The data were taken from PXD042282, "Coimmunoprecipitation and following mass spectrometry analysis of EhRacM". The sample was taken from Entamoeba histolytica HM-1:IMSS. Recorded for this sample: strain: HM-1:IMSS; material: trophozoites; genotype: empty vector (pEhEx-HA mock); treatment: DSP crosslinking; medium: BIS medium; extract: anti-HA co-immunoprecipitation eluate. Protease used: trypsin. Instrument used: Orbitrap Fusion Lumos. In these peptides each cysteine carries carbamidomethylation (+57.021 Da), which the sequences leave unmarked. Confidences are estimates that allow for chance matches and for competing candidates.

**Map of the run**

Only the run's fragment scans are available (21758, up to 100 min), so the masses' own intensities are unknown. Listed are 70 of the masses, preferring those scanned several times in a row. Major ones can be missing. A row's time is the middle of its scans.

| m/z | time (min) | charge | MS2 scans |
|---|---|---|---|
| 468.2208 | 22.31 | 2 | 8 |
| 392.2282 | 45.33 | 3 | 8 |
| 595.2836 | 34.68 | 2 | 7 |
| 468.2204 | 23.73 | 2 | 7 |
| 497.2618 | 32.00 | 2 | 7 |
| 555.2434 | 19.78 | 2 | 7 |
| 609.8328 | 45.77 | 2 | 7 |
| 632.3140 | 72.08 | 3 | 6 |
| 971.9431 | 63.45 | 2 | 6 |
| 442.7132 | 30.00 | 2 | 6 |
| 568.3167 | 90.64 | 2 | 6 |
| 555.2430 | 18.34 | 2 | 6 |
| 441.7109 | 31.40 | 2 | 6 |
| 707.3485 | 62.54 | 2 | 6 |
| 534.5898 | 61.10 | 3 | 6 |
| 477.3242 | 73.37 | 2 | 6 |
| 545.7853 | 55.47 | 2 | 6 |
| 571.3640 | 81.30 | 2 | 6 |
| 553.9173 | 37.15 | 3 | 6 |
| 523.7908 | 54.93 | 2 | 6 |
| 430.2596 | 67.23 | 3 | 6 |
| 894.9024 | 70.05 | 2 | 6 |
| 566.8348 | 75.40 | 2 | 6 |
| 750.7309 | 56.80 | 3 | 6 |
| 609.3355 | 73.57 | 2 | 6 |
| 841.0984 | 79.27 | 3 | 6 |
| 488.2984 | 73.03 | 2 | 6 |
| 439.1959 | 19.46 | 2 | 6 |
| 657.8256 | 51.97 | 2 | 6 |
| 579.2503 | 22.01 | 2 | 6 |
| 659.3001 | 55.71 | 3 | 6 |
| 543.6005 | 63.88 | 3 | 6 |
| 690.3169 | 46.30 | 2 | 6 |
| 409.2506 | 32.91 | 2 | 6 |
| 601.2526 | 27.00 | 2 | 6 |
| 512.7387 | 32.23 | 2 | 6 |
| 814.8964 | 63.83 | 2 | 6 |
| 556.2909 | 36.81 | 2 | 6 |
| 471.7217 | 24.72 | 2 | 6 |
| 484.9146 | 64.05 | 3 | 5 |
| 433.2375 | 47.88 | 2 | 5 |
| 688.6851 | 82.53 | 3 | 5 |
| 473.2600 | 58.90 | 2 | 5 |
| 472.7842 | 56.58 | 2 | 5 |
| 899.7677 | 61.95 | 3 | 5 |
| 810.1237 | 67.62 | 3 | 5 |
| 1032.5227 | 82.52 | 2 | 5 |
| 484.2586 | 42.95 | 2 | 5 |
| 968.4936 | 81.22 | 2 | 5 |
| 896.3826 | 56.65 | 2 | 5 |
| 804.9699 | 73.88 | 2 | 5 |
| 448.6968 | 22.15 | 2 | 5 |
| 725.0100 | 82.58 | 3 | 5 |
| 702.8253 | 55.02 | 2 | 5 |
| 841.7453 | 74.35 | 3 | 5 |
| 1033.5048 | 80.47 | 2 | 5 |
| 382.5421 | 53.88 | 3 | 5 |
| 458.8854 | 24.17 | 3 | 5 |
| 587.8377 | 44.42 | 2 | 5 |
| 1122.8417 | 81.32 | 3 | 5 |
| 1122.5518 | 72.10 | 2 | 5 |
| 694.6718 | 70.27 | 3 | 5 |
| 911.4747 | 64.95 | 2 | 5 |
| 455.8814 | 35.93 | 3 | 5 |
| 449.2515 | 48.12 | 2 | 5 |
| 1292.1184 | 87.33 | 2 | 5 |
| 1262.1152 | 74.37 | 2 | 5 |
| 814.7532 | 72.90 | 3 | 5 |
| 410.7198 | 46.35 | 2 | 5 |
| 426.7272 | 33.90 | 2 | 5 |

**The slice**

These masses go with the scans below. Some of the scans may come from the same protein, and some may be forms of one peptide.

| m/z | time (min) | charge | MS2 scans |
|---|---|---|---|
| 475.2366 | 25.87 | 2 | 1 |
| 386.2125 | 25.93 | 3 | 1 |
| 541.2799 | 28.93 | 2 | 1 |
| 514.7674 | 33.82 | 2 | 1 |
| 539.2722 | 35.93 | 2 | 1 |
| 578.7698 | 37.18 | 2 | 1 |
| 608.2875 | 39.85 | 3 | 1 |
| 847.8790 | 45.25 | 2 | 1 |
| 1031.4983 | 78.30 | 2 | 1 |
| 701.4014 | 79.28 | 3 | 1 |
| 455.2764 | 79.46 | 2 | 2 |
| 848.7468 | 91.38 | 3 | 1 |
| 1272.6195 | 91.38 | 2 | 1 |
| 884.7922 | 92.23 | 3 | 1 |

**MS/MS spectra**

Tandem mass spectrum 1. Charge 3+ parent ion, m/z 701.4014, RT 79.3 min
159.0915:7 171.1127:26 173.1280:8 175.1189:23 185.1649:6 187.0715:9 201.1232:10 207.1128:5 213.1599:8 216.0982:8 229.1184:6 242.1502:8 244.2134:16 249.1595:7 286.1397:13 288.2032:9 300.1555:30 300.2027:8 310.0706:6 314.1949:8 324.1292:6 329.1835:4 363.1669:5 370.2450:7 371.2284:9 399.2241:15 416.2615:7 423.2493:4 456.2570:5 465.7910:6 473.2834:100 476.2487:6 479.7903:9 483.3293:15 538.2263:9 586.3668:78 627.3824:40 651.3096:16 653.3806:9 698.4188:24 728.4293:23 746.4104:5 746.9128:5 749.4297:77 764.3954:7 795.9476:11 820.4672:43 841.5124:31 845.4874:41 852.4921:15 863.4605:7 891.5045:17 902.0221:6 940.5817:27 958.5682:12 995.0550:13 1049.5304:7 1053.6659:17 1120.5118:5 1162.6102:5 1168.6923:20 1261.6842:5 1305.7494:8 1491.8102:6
Ions assigned: 175.1189 y1+ +R; 288.2032 y2+ +I; 627.3824 y5+ +PEL; 314.1949 y5++; 728.4293 y6+ +T; 841.5124 y7+ +L; 940.5817 y8+ +V; 1053.6659 y9+ +I; 1168.6923 y10+ +D; 1305.7494 y11+ +H; 653.3806 y11++; 1491.8102 y13+ +DA; 746.4104 y13++; 795.9476 y14++ +V; 852.4921 y15++ +I; 902.0221 y16++ +V; 995.0550 y18++ +GE; 171.1127 b2+ +LG; 300.1555 b3+ +E; 399.2241 b4+ +V; 1049.5304 b10+; 1162.6102 b11+ +I; 1261.6842 b12+ +V; 371.2284 a4+; 286.1397 internal GEV; 324.1292 internal DAH; 746.9128 y13++ isotope
Proposed peptides:
  LGEVIVDAHDIVLTPELIR	99%
Protein: Chorein N-terminal domain-containing protein (EHI_087840, C4LXW4)

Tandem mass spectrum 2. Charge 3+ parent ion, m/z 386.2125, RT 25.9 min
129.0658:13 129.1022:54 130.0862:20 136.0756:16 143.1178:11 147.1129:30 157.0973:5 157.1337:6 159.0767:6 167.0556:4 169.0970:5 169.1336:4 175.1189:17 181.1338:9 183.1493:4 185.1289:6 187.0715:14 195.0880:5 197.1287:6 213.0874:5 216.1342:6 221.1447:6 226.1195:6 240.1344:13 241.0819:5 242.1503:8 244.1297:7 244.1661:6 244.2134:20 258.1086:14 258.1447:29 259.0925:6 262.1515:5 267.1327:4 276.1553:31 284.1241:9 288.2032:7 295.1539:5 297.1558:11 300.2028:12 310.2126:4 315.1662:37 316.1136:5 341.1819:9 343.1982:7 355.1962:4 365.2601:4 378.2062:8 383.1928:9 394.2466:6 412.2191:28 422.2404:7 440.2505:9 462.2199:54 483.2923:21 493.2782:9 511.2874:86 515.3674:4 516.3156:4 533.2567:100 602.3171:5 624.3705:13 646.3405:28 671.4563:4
Ions assigned: 147.1129 y1+ +K; 276.1553 y2+ +E; 462.2199 y4+ +GE; 533.2567 y5+ +A; 267.1327 y5++; 646.3405 y6+ +I; 244.1297 b2+ +KD; 315.1662 b3+ +A; 412.2191 b4+ +P; 511.2874 b5+ +V; 624.3705 b6+ +I; 129.1022 y1-H2O+; 130.0862 y1-NH3+; 258.1447 y2-H2O+; 226.1195 b2-H2O+; 297.1558 b3-H2O+; 493.2782 b5-H2O+; 216.1342 a2+; 483.2923 a5+; 129.0658 internal AG; 157.1337 internal IA-CO; 159.0767 internal DA-CO; 169.0970 internal AP; 169.1336 internal PV-CO; 185.1289 internal IA; 187.0715 internal DA; 197.1287 internal PV; 241.0819 internal EE-H2O; 242.1503 internal IAG; 258.1086 internal AGE; 259.0925 internal EE; 284.1241 internal DAP; 310.2126 internal PVI; 316.1136 internal GEE; 383.1928 internal DAPV
Proposed peptides:
  KDAPVIAGEEK	99%
Protein: Small ribosomal subunit protein uS2 (EHI_081410, C4M5A0)

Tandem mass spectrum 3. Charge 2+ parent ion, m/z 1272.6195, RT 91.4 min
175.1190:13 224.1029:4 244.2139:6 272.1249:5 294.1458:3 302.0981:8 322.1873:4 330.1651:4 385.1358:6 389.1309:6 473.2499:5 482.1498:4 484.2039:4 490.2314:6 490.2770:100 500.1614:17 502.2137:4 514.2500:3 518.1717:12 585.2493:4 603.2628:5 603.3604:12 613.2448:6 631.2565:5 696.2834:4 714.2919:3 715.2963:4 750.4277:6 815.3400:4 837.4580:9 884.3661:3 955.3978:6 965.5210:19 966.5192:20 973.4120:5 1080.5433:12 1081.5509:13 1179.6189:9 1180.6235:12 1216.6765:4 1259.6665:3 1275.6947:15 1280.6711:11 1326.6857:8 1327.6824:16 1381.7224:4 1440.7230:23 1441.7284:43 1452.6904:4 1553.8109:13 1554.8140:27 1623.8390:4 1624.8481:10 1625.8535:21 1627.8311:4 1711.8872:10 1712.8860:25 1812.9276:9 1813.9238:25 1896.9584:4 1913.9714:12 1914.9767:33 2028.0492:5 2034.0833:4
Ions assigned: 175.1190 y1+ +R; 322.1873 y2+ +F; 490.2770 y4+ +PA; 603.3604 y5+ +I; 750.4277 y6+ +F; 837.4580 y7+ +S; 965.5210 y8+ +Q; 1080.5433 y9+ +D; 1179.6189 y10+ +V; 1326.6857 y11+ +F; 1440.7230 y12+ +N; 1553.8109 y13+ +I; 1624.8481 y14+ +A; 1711.8872 y15+ +S; 1812.9276 y16+ +T; 1913.9714 y17+ +T; 518.1717 b5+; 631.2565 b6+ +I; 473.2499 y4-NH3+; 1896.9584 y17-NH3+; 385.1358 b4-H2O+; 500.1614 b5-H2O+; 613.2448 b6-H2O+; 714.2919 b7-H2O+; 815.3400 b8-H2O+; 973.4120 b10-H2O+; 603.2628 a6+; 302.0981 internal ADD; 330.1651 internal DIT; 389.1309 internal SADD; 490.2314 internal FVDQ; 966.5192 y8+ isotope; 1081.5509 y9+ isotope; 1180.6235 y10+ isotope
Proposed peptides:
  ESADDITTSAINFVDQSFIPAFR	99%
Protein: Chorein N-terminal domain-containing protein (EHI_087840, C4LXW4)

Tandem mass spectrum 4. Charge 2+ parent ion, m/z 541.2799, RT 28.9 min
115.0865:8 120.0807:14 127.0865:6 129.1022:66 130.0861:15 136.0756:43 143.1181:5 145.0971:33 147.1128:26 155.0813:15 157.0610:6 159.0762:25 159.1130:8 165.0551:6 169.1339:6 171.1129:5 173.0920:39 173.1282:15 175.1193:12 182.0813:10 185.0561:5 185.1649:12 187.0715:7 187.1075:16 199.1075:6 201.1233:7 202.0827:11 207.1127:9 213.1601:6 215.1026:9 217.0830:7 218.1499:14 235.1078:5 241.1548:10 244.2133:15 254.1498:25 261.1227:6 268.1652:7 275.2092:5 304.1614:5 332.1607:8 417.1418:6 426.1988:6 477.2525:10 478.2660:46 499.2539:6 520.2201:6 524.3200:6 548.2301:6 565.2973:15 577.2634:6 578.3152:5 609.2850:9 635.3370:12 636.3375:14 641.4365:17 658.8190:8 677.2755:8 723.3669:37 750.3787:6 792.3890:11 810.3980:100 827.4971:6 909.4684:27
Ions assigned: 147.1128 y1+ +K; 218.1499 y2+ +A; 478.2660 y4+ +PY; 565.2973 y5+ +S; 636.3375 y6+ +A; 723.3669 y7+ +S; 810.3980 y8+ +S; 909.4684 y9+ +V; 173.0920 b2+ +AT; 129.1022 y1-H2O+; 130.0861 y1-NH3+; 201.1233 y2-NH3+; 792.3890 y8-H2O+; 155.0813 b2-H2O+; 254.1498 b3-H2O+; 499.2539 b6-H2O+; 145.0971 a2+; 159.0762 internal SA; 159.1130 internal VS-CO; 187.1075 internal VS; 207.1127 internal YA-CO; 235.1078 internal YA; 261.1227 internal PY; 332.1607 internal PYA; 136.0756 imm. Y
Proposed peptides:
  ATVSSASPYAK	99%
Protein: Chorein N-terminal domain-containing protein (EHI_087840, C4LXW4)

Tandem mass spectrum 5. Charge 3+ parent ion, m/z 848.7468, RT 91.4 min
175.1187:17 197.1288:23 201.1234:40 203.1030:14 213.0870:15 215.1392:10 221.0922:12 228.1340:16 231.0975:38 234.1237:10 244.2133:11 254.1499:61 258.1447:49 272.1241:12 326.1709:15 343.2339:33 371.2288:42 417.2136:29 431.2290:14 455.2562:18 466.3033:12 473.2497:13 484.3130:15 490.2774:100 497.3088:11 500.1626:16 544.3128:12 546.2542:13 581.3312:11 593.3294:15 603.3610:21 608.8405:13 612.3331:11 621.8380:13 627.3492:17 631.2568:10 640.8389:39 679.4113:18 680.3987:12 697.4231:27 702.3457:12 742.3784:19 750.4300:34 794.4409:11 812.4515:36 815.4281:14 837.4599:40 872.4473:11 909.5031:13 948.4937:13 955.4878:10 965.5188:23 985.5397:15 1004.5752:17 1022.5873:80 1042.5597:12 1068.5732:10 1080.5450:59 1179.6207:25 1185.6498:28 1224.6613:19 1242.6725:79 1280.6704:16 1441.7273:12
Same neutral mass as scan 3, at another charge and at about the same time. Shared peaks include scan 3's y1+, y4+, y5+, y6+, y7+, y8+, y9+ and y10+.
Ions assigned: 175.1187 y1+ +R; 490.2774 y4+ +PAF; 603.3610 y5+ +I; 750.4300 y6+ +F; 837.4599 y7+ +S; 965.5188 y8+ +Q; 1080.5450 y9+ +D; 1179.6207 y10+ +V; 631.2568 b6+; 473.2497 y4-NH3+; 948.4937 y8-NH3+; 500.1626 b5-H2O+
Proposed peptides:
  ESADDITTSAINFVDQSFIPAFR	90%
Protein: Chorein N-terminal domain-containing protein (EHI_087840, C4LXW4)

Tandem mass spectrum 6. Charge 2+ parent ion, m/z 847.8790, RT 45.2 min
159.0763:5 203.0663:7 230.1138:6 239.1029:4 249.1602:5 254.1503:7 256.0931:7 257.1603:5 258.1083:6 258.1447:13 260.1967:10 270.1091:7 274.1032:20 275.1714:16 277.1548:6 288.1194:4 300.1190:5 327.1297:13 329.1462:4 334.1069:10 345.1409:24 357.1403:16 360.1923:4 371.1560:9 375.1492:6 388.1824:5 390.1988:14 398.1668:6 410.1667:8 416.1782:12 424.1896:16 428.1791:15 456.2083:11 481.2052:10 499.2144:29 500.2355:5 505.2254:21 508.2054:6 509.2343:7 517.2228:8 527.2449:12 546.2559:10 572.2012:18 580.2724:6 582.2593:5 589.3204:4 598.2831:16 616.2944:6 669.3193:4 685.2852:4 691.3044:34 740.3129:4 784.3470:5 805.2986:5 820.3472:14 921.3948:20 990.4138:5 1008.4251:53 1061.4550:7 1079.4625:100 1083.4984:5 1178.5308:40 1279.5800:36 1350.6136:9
Ions assigned: 275.1714 y2+ +QK; 390.1988 y3+ +D; 505.2254 y4+ +D; 691.3044 y5+ +W; 820.3472 y6+ +E; 921.3948 y7+ +T; 1008.4251 y8+ +S; 1079.4625 y9+ +A; 1178.5308 y10+ +V; 1279.5800 y11+ +T; 1350.6136 y12+ +A; 230.1138 b3+ +AAS; 345.1409 b4+ +D; 416.1782 b5+ +A; 517.2228 b6+ +T; 616.2944 b7+ +V; 257.1603 y2-H2O+; 258.1447 y2-NH3+; 990.4138 y8-H2O+; 1061.4550 y9-H2O+; 327.1297 b4-H2O+; 398.1668 b5-H2O+; 499.2144 b6-H2O+; 598.2831 b7-H2O+; 669.3193 b8-H2O+; 388.1824 a5+; 159.0763 internal AS; 203.0663 internal SD; 256.0931 internal ASD-H2O; 270.1091 internal DAT-H2O; 274.1032 internal ASD; 288.1194 internal DAT; 375.1492 internal SDAT
Proposed peptides:
  AASDATVASTEWDDQK	99%
Protein: Small ribosomal subunit protein uS2 (EHI_081410, C4M5A0)

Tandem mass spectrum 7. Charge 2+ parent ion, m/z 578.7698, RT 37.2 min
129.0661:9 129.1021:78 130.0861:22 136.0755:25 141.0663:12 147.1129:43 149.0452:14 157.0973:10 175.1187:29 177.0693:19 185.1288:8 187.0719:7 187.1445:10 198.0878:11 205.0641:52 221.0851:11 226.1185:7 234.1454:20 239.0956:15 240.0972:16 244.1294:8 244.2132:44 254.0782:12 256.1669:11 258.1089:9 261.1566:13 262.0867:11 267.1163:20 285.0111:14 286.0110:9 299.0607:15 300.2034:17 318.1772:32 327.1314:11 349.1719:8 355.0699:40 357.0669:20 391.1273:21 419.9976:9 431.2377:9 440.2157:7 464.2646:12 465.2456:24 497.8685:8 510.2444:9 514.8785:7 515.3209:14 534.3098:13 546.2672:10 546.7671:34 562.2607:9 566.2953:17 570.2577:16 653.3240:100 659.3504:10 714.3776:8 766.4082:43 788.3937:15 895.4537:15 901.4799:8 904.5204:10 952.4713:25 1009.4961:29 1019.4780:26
Ions assigned: 147.1129 y1+ +K; 261.1566 y2+ +N; 318.1772 y3+ +G; 465.2456 y4+ +F; 566.2953 y5+ +T; 653.3240 y6+ +S; 766.4082 y7+ +I; 895.4537 y8+ +E; 952.4713 y9+ +G; 1009.4961 y10+ +G; 205.0641 b2+ +M(ox)G; 262.0867 b3+ +G; 391.1273 b4+ +E; 129.1021 y1-H2O+; 130.0861 y1-NH3+; 244.1294 y2-NH3+; 141.0663 b2-CH4SO+; 198.0878 b3-CH4SO+; 327.1314 b4-CH4SO+; 440.2157 b5-CH4SO+; 177.0693 a2+; 546.7671 p-CH4SO++; 570.2577 p-NH3++; 187.0719 internal GE
Proposed peptides:
  M(ox)GGEISTFGNK	99%
Protein: Chorein N-terminal domain-containing protein (EHI_087840, C4LXW4)

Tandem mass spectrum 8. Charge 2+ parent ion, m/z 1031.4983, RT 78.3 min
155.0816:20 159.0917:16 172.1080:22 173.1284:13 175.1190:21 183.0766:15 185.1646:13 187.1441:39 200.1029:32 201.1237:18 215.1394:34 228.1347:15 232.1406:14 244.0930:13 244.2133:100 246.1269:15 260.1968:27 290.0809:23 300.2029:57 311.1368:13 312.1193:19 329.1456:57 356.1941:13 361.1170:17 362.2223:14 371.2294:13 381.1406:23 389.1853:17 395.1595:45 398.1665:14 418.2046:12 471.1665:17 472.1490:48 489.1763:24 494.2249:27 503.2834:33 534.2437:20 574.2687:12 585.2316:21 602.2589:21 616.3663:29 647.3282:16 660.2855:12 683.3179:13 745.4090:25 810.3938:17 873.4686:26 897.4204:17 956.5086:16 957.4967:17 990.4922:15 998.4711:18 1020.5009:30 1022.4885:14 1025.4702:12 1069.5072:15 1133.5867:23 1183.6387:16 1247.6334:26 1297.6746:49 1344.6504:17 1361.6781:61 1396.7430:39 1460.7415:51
Ions assigned: 260.1968 y2+ +IK; 503.2834 y4+ +NE; 616.3663 y5+ +L; 745.4090 y6+ +E; 873.4686 y7+ +Q; 1020.5009 y8+ +M(ox); 1133.5867 y9+ +L; 1247.6334 y10+ +N; 1361.6781 y11+ +N; 1460.7415 y12+ +V; 200.1029 b2+ +QA; 329.1456 b3+ +E; 489.1763 b4+ +C; 602.2589 b5+ +I; 371.2294 y3-H2O+; 956.5086 y8-CH4SO+; 1183.6387 y10-CH4SO+; 1297.6746 y11-CH4SO+; 1344.6504 y11-NH3+; 1396.7430 y12-CH4SO+; 183.0766 b2-NH3+; 311.1368 b3-H2O+; 312.1193 b3-NH3+; 471.1665 b4-H2O+; 472.1490 b4-NH3+; 585.2316 b5-NH3+; 683.3179 b6-H2O+; 1025.4702 b9-NH3+; 172.1080 a2+; 574.2687 a5+; 1022.4885 p-H2O++; 228.1347 internal NL; 244.0930 internal NE; 290.0809 internal EC; 361.1170 internal AEC; 389.1853 internal LM(ox)Q
Proposed peptides:
  QAECIVNNLM(ox)QELNEIK	99%
Protein: Chorein N-terminal domain-containing protein (EHI_087840, C4LXW4)

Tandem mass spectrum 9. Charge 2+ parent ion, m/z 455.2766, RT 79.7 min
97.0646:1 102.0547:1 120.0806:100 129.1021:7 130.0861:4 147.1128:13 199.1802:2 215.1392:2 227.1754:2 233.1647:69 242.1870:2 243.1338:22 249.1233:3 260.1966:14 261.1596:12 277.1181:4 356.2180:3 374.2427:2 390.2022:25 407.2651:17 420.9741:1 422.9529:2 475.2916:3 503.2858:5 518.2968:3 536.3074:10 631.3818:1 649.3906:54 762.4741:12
Ions assigned: 147.1128 y1+ +K; 260.1966 y2+ +L; 407.2651 y3+ +F; 536.3074 y4+ +E; 649.3906 y5+ +L; 762.4741 y6+ +I; 261.1596 b2+ +FI; 374.2427 b3+ +L; 503.2858 b4+ +E; 129.1021 y1-H2O+; 130.0861 y1-NH3+; 242.1870 y2-H2O+; 518.2968 y4-H2O+; 631.3818 y5-H2O+; 233.1647 a2+; 475.2916 a4+; 199.1802 internal IL-CO; 215.1392 internal LE-CO; 227.1754 internal IL; 243.1338 internal LE; 249.1233 internal EF-CO; 277.1181 internal EF; 356.2180 internal ILE; 390.2022 internal LEF; 102.0547 imm. E; 120.0806 imm. F
Proposed peptides:
  FILEFLK	99%
Protein: Chorein N-terminal domain-containing protein (EHI_087840, C4LXW4)

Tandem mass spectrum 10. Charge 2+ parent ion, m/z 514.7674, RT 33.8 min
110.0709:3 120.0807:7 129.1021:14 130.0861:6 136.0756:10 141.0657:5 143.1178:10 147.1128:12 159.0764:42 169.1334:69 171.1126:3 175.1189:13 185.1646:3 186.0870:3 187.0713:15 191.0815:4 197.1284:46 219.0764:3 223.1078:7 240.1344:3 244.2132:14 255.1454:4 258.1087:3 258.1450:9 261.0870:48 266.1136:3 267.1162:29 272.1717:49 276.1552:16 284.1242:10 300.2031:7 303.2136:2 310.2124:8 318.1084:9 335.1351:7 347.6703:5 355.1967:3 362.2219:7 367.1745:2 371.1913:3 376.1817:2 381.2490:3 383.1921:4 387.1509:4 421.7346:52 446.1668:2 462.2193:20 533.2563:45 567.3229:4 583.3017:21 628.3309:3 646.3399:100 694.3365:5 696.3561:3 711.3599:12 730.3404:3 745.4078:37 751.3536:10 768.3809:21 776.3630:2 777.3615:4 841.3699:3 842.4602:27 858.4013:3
Relative to scan 2, this peptide measures about 128.10 Da lighter. Recurring here: that scan's y1+, y2+, y4+, y5+ and y6+. Shifted by that mass: scan 2's b3+ to 187.0713 (b2+ here), b4+ to 284.1242 (b3+ here), b5+ to 383.1921 (b4+ here).
Ions assigned: 147.1128 y1+ +K; 276.1552 y2+ +E; 462.2193 y4+ +GE; 533.2563 y5+ +A; 646.3399 y6+ +I; 745.4078 y7+ +V; 842.4602 y8+ +P; 421.7346 y8++; 187.0713 b2+ +DA; 284.1242 b3+ +P; 383.1921 b4+ +V; 129.1021 y1-H2O+; 130.0861 y1-NH3+; 258.1450 y2-H2O+; 628.3309 y6-H2O+; 266.1136 b3-H2O+; 159.0764 a2+; 355.1967 a4+; 169.1334 internal PV-CO; 197.1284 internal PV; 258.1087 internal AGE; 310.2124 internal PVI; 371.1913 internal IAGE; 381.2490 internal APVI; 387.1509 internal AGEE
Proposed peptides:
  DAPVIAGEEK	99%
Protein: Small ribosomal subunit protein uS2 (EHI_081410, C4M5A0)

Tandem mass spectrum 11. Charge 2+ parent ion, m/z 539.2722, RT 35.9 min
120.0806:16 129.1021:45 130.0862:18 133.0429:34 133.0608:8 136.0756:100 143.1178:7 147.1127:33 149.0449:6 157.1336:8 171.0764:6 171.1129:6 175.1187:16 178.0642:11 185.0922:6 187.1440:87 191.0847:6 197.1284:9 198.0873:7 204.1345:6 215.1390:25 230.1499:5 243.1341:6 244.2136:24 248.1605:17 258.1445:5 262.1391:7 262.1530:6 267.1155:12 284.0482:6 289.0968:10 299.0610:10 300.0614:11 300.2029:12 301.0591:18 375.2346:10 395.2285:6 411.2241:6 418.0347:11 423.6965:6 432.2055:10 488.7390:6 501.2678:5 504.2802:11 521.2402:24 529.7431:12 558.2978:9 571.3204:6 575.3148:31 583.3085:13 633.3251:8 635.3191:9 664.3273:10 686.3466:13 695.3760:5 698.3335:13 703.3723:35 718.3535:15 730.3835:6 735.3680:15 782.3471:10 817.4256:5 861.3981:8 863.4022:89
Ions assigned: 175.1187 y1+ +R; 262.1530 y2+ +S; 375.2346 y3+ +L; 504.2802 y4+ +E; 575.3148 y5+ +A; 703.3723 y6+ +Q; 863.4022 y7+ +C; 432.2055 y7++; 215.1390 b2+ +TL; 686.3466 y6-NH3+; 423.6965 y7-NH3++; 197.1284 b2-H2O+; 187.1440 a2+; 133.0429 imm. C(cam)
Proposed peptides:
  TLCQAELSR	99%
Protein: Chorein N-terminal domain-containing protein (EHI_087840, C4LXW4)
Another precursor seems to contribute: KESVGYAVM(ox)NNM(ox)IK (3+, m/z 539.27): 147.1127 y1+; 258.1445 b2+; 501.2678 b5+; 635.3191 y5+; 664.3273 b6+; 735.3680 b7+

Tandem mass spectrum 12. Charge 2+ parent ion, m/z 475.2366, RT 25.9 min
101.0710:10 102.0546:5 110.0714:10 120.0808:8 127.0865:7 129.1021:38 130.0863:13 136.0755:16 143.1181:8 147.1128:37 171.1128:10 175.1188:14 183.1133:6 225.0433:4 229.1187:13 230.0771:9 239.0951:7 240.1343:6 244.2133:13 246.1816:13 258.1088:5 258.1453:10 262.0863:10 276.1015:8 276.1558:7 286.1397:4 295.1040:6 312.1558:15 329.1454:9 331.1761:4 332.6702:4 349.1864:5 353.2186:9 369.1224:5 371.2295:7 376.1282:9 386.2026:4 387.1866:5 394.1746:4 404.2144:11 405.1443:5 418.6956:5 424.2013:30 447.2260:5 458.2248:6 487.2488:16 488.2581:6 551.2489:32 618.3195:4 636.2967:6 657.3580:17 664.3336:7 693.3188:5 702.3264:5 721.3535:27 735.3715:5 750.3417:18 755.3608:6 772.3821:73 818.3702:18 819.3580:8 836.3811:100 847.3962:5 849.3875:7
Ions assigned: 147.1128 y1+ +K; 276.1558 y2+ +E; 404.2144 y3+ +Q; 664.3336 y5+ +M(ox)I; 332.6702 y5++; 721.3535 y6+ +G; 229.1187 b2+ +EV; 286.1397 b3+ +G; 129.1021 y1-H2O+; 130.0863 y1-NH3+; 386.2026 y3-H2O+; 387.1866 y3-NH3+; 657.3580 y6-CH4SO+; 102.0546 a1+; 258.1453 a3+; 101.0710 imm. Q
Proposed peptides:
  EVGM(ox)IQEK	85%
Protein: tRNA (guanine-N(7)-)-methyltransferase (EHI_178940, C4LUV8)

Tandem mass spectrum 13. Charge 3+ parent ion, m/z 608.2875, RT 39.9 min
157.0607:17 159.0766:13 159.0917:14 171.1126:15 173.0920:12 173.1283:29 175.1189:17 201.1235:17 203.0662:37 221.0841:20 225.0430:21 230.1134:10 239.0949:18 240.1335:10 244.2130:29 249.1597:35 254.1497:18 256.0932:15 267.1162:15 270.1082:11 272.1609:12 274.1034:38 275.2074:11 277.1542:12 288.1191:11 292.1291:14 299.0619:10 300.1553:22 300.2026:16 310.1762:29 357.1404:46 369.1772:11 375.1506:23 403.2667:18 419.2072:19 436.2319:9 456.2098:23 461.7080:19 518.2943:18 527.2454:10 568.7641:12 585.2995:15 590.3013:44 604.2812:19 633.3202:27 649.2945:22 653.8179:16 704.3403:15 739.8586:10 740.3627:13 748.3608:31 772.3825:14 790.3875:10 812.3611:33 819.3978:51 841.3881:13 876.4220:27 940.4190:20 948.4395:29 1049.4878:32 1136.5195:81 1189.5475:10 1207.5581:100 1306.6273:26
Compared with scan 6, this peptide measures about 128.10 Da heavier. Recurring here: that scan's b3+. Moved by the same mass: that scan's y2+ to 403.2667 (y3+ here), y3+ to 518.2943 (y4+ here), y4+ to 633.3202 (y5+ here), y5+ to 819.3978 (y6+ here), y6+ to 948.4395 (y7+ here).
Ions assigned: 275.2074 y2+ +KK; 403.2667 y3+ +Q; 518.2943 y4+ +D; 633.3202 y5+ +D; 819.3978 y6+ +W; 948.4395 y7+ +E; 1049.4878 y8+ +T; 1136.5195 y9+ +S; 568.7641 y9++; 1207.5581 y10+ +A; 604.2812 y10++; 1306.6273 y11+ +V; 653.8179 y11++; 704.3403 y12++ +T; 739.8586 y13++ +A; 230.1134 b3+ +AAS; 1189.5475 y10-H2O+; 254.1497 internal ATV-H2O; 256.0932 internal ASD-H2O; 270.1082 internal DAT-H2O; 272.1609 internal ATV; 274.1034 internal ASD; 288.1191 internal DAT; 375.1506 internal SDAT; 159.0917 imm. W; 740.3627 y13++ isotope
Proposed peptides:
  AASDATVASTEWDDQKK	99%
Protein: Small ribosomal subunit protein uS2 (EHI_081410, C4M5A0)
Another precursor seems to contribute: LYQYTEPM(ox)R (2+, m/z 608.79): 175.1189 y1+; 277.1542 b2+; 419.2072 y3+; 649.2945 y5+; 812.3611 y6+; 940.4190 y7+

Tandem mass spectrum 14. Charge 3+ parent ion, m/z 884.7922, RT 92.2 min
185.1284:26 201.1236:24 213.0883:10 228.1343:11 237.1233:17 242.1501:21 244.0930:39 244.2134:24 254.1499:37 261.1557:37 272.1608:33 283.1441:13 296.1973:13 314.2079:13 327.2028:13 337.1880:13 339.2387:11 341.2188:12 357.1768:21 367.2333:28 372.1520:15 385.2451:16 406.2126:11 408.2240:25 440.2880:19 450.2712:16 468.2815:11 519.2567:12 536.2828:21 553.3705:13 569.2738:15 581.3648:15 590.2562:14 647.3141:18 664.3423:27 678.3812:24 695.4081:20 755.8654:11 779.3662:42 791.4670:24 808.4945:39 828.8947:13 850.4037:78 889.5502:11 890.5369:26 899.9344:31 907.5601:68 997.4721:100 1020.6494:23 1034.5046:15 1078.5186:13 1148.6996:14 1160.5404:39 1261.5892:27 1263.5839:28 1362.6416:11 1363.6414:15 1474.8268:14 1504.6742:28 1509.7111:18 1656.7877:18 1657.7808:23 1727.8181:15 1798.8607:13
Ions assigned: 261.1557 y2+ +NK; 408.2240 y3+ +F; 536.2828 y4+ +Q; 664.3423 y5+ +Q; 779.3662 y6+ +D; 850.4037 y7+ +A; 997.4721 y8+ +F; 1160.5404 y9+ +Y; 1261.5892 y10+ +T; 1504.6742 y13+ +GGE; 468.2815 b5+; 581.3648 b6+ +L; 695.4081 b7+ +N; 808.4945 b8+ +L; 907.5601 b9+ +V; 1020.6494 b10+ +I; 1148.6996 b11+ +Q; 519.2567 y4-NH3+; 647.3141 y5-NH3+; 1727.8181 y15-H2O+; 337.1880 b4-H2O+; 450.2712 b5-H2O+; 678.3812 b7-NH3+; 791.4670 b8-NH3+; 889.5502 b9-H2O+; 890.5369 b9-NH3+; 1474.8268 b15-H2O+; 440.2880 a5+; 553.3705 a6+; 201.1236 internal SI; 228.1343 internal LN; 242.1501 internal IQ; 244.0930 internal DQ; 296.1973 internal SIL-H2O; 314.2079 internal SIL; 327.2028 internal NLV; 341.2188 internal ILN; 372.1520 internal DQQ
Proposed peptides:
  IGPSILNLVIQGGETYFADQQFNK	99%
Protein: Chorein N-terminal domain-containing protein (EHI_087840, C4LXW4)

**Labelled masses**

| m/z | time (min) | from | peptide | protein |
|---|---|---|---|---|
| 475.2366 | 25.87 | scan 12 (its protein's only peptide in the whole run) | EVGM(ox)IQEK | tRNA (guanine-N(7)-)-methyltransferase (C4LUV8) (rests on one peptide) |
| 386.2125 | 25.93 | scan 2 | KDAPVIAGEEK | Small ribosomal subunit protein uS2 (C4M5A0) |
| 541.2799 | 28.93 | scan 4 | ATVSSASPYAK | Chorein N-terminal domain-containing protein (C4LXW4) |
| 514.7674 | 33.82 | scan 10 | DAPVIAGEEK | Small ribosomal subunit protein uS2 (C4M5A0) |
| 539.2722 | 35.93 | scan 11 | TLCQAELSR | Chorein N-terminal domain-containing protein (C4LXW4) |
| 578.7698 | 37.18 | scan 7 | M(ox)GGEISTFGNK | Chorein N-terminal domain-containing protein (C4LXW4) |
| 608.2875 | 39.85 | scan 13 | AASDATVASTEWDDQKK | Small ribosomal subunit protein uS2 (C4M5A0) |
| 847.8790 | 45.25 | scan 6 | AASDATVASTEWDDQK | Small ribosomal subunit protein uS2 (C4M5A0) |
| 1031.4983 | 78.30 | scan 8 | QAECIVNNLM(ox)QELNEIK | Chorein N-terminal domain-containing protein (C4LXW4) |
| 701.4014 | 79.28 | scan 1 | LGEVIVDAHDIVLTPELIR | Chorein N-terminal domain-containing protein (C4LXW4) |
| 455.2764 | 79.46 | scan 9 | FILEFLK | Chorein N-terminal domain-containing protein (C4LXW4) |
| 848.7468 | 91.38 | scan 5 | ESADDITTSAINFVDQSFIPAFR | Chorein N-terminal domain-containing protein (C4LXW4) |
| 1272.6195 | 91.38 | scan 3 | ESADDITTSAINFVDQSFIPAFR | Chorein N-terminal domain-containing protein (C4LXW4) |
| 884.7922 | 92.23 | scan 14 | IGPSILNLVIQGGETYFADQQFNK | Chorein N-terminal domain-containing protein (C4LXW4) |

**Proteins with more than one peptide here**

- Scans 1, 3, 4, 5, 7, 8, 9, 11 and 14: 8 peptides of Chorein N-terminal domain-containing protein (EHI_087840, C4LXW4). These scans cover residues 88-106, 145-168, 410-416, 725-735, 742-764, 973-1000 and 1025-1033 of its 1042 residues.
- Scans 2, 6, 10 and 13: 4 peptides of Small ribosomal subunit protein uS2 (EHI_081410, C4M5A0). These scans cover residues 218-228 and 237-253 of its 254 residues.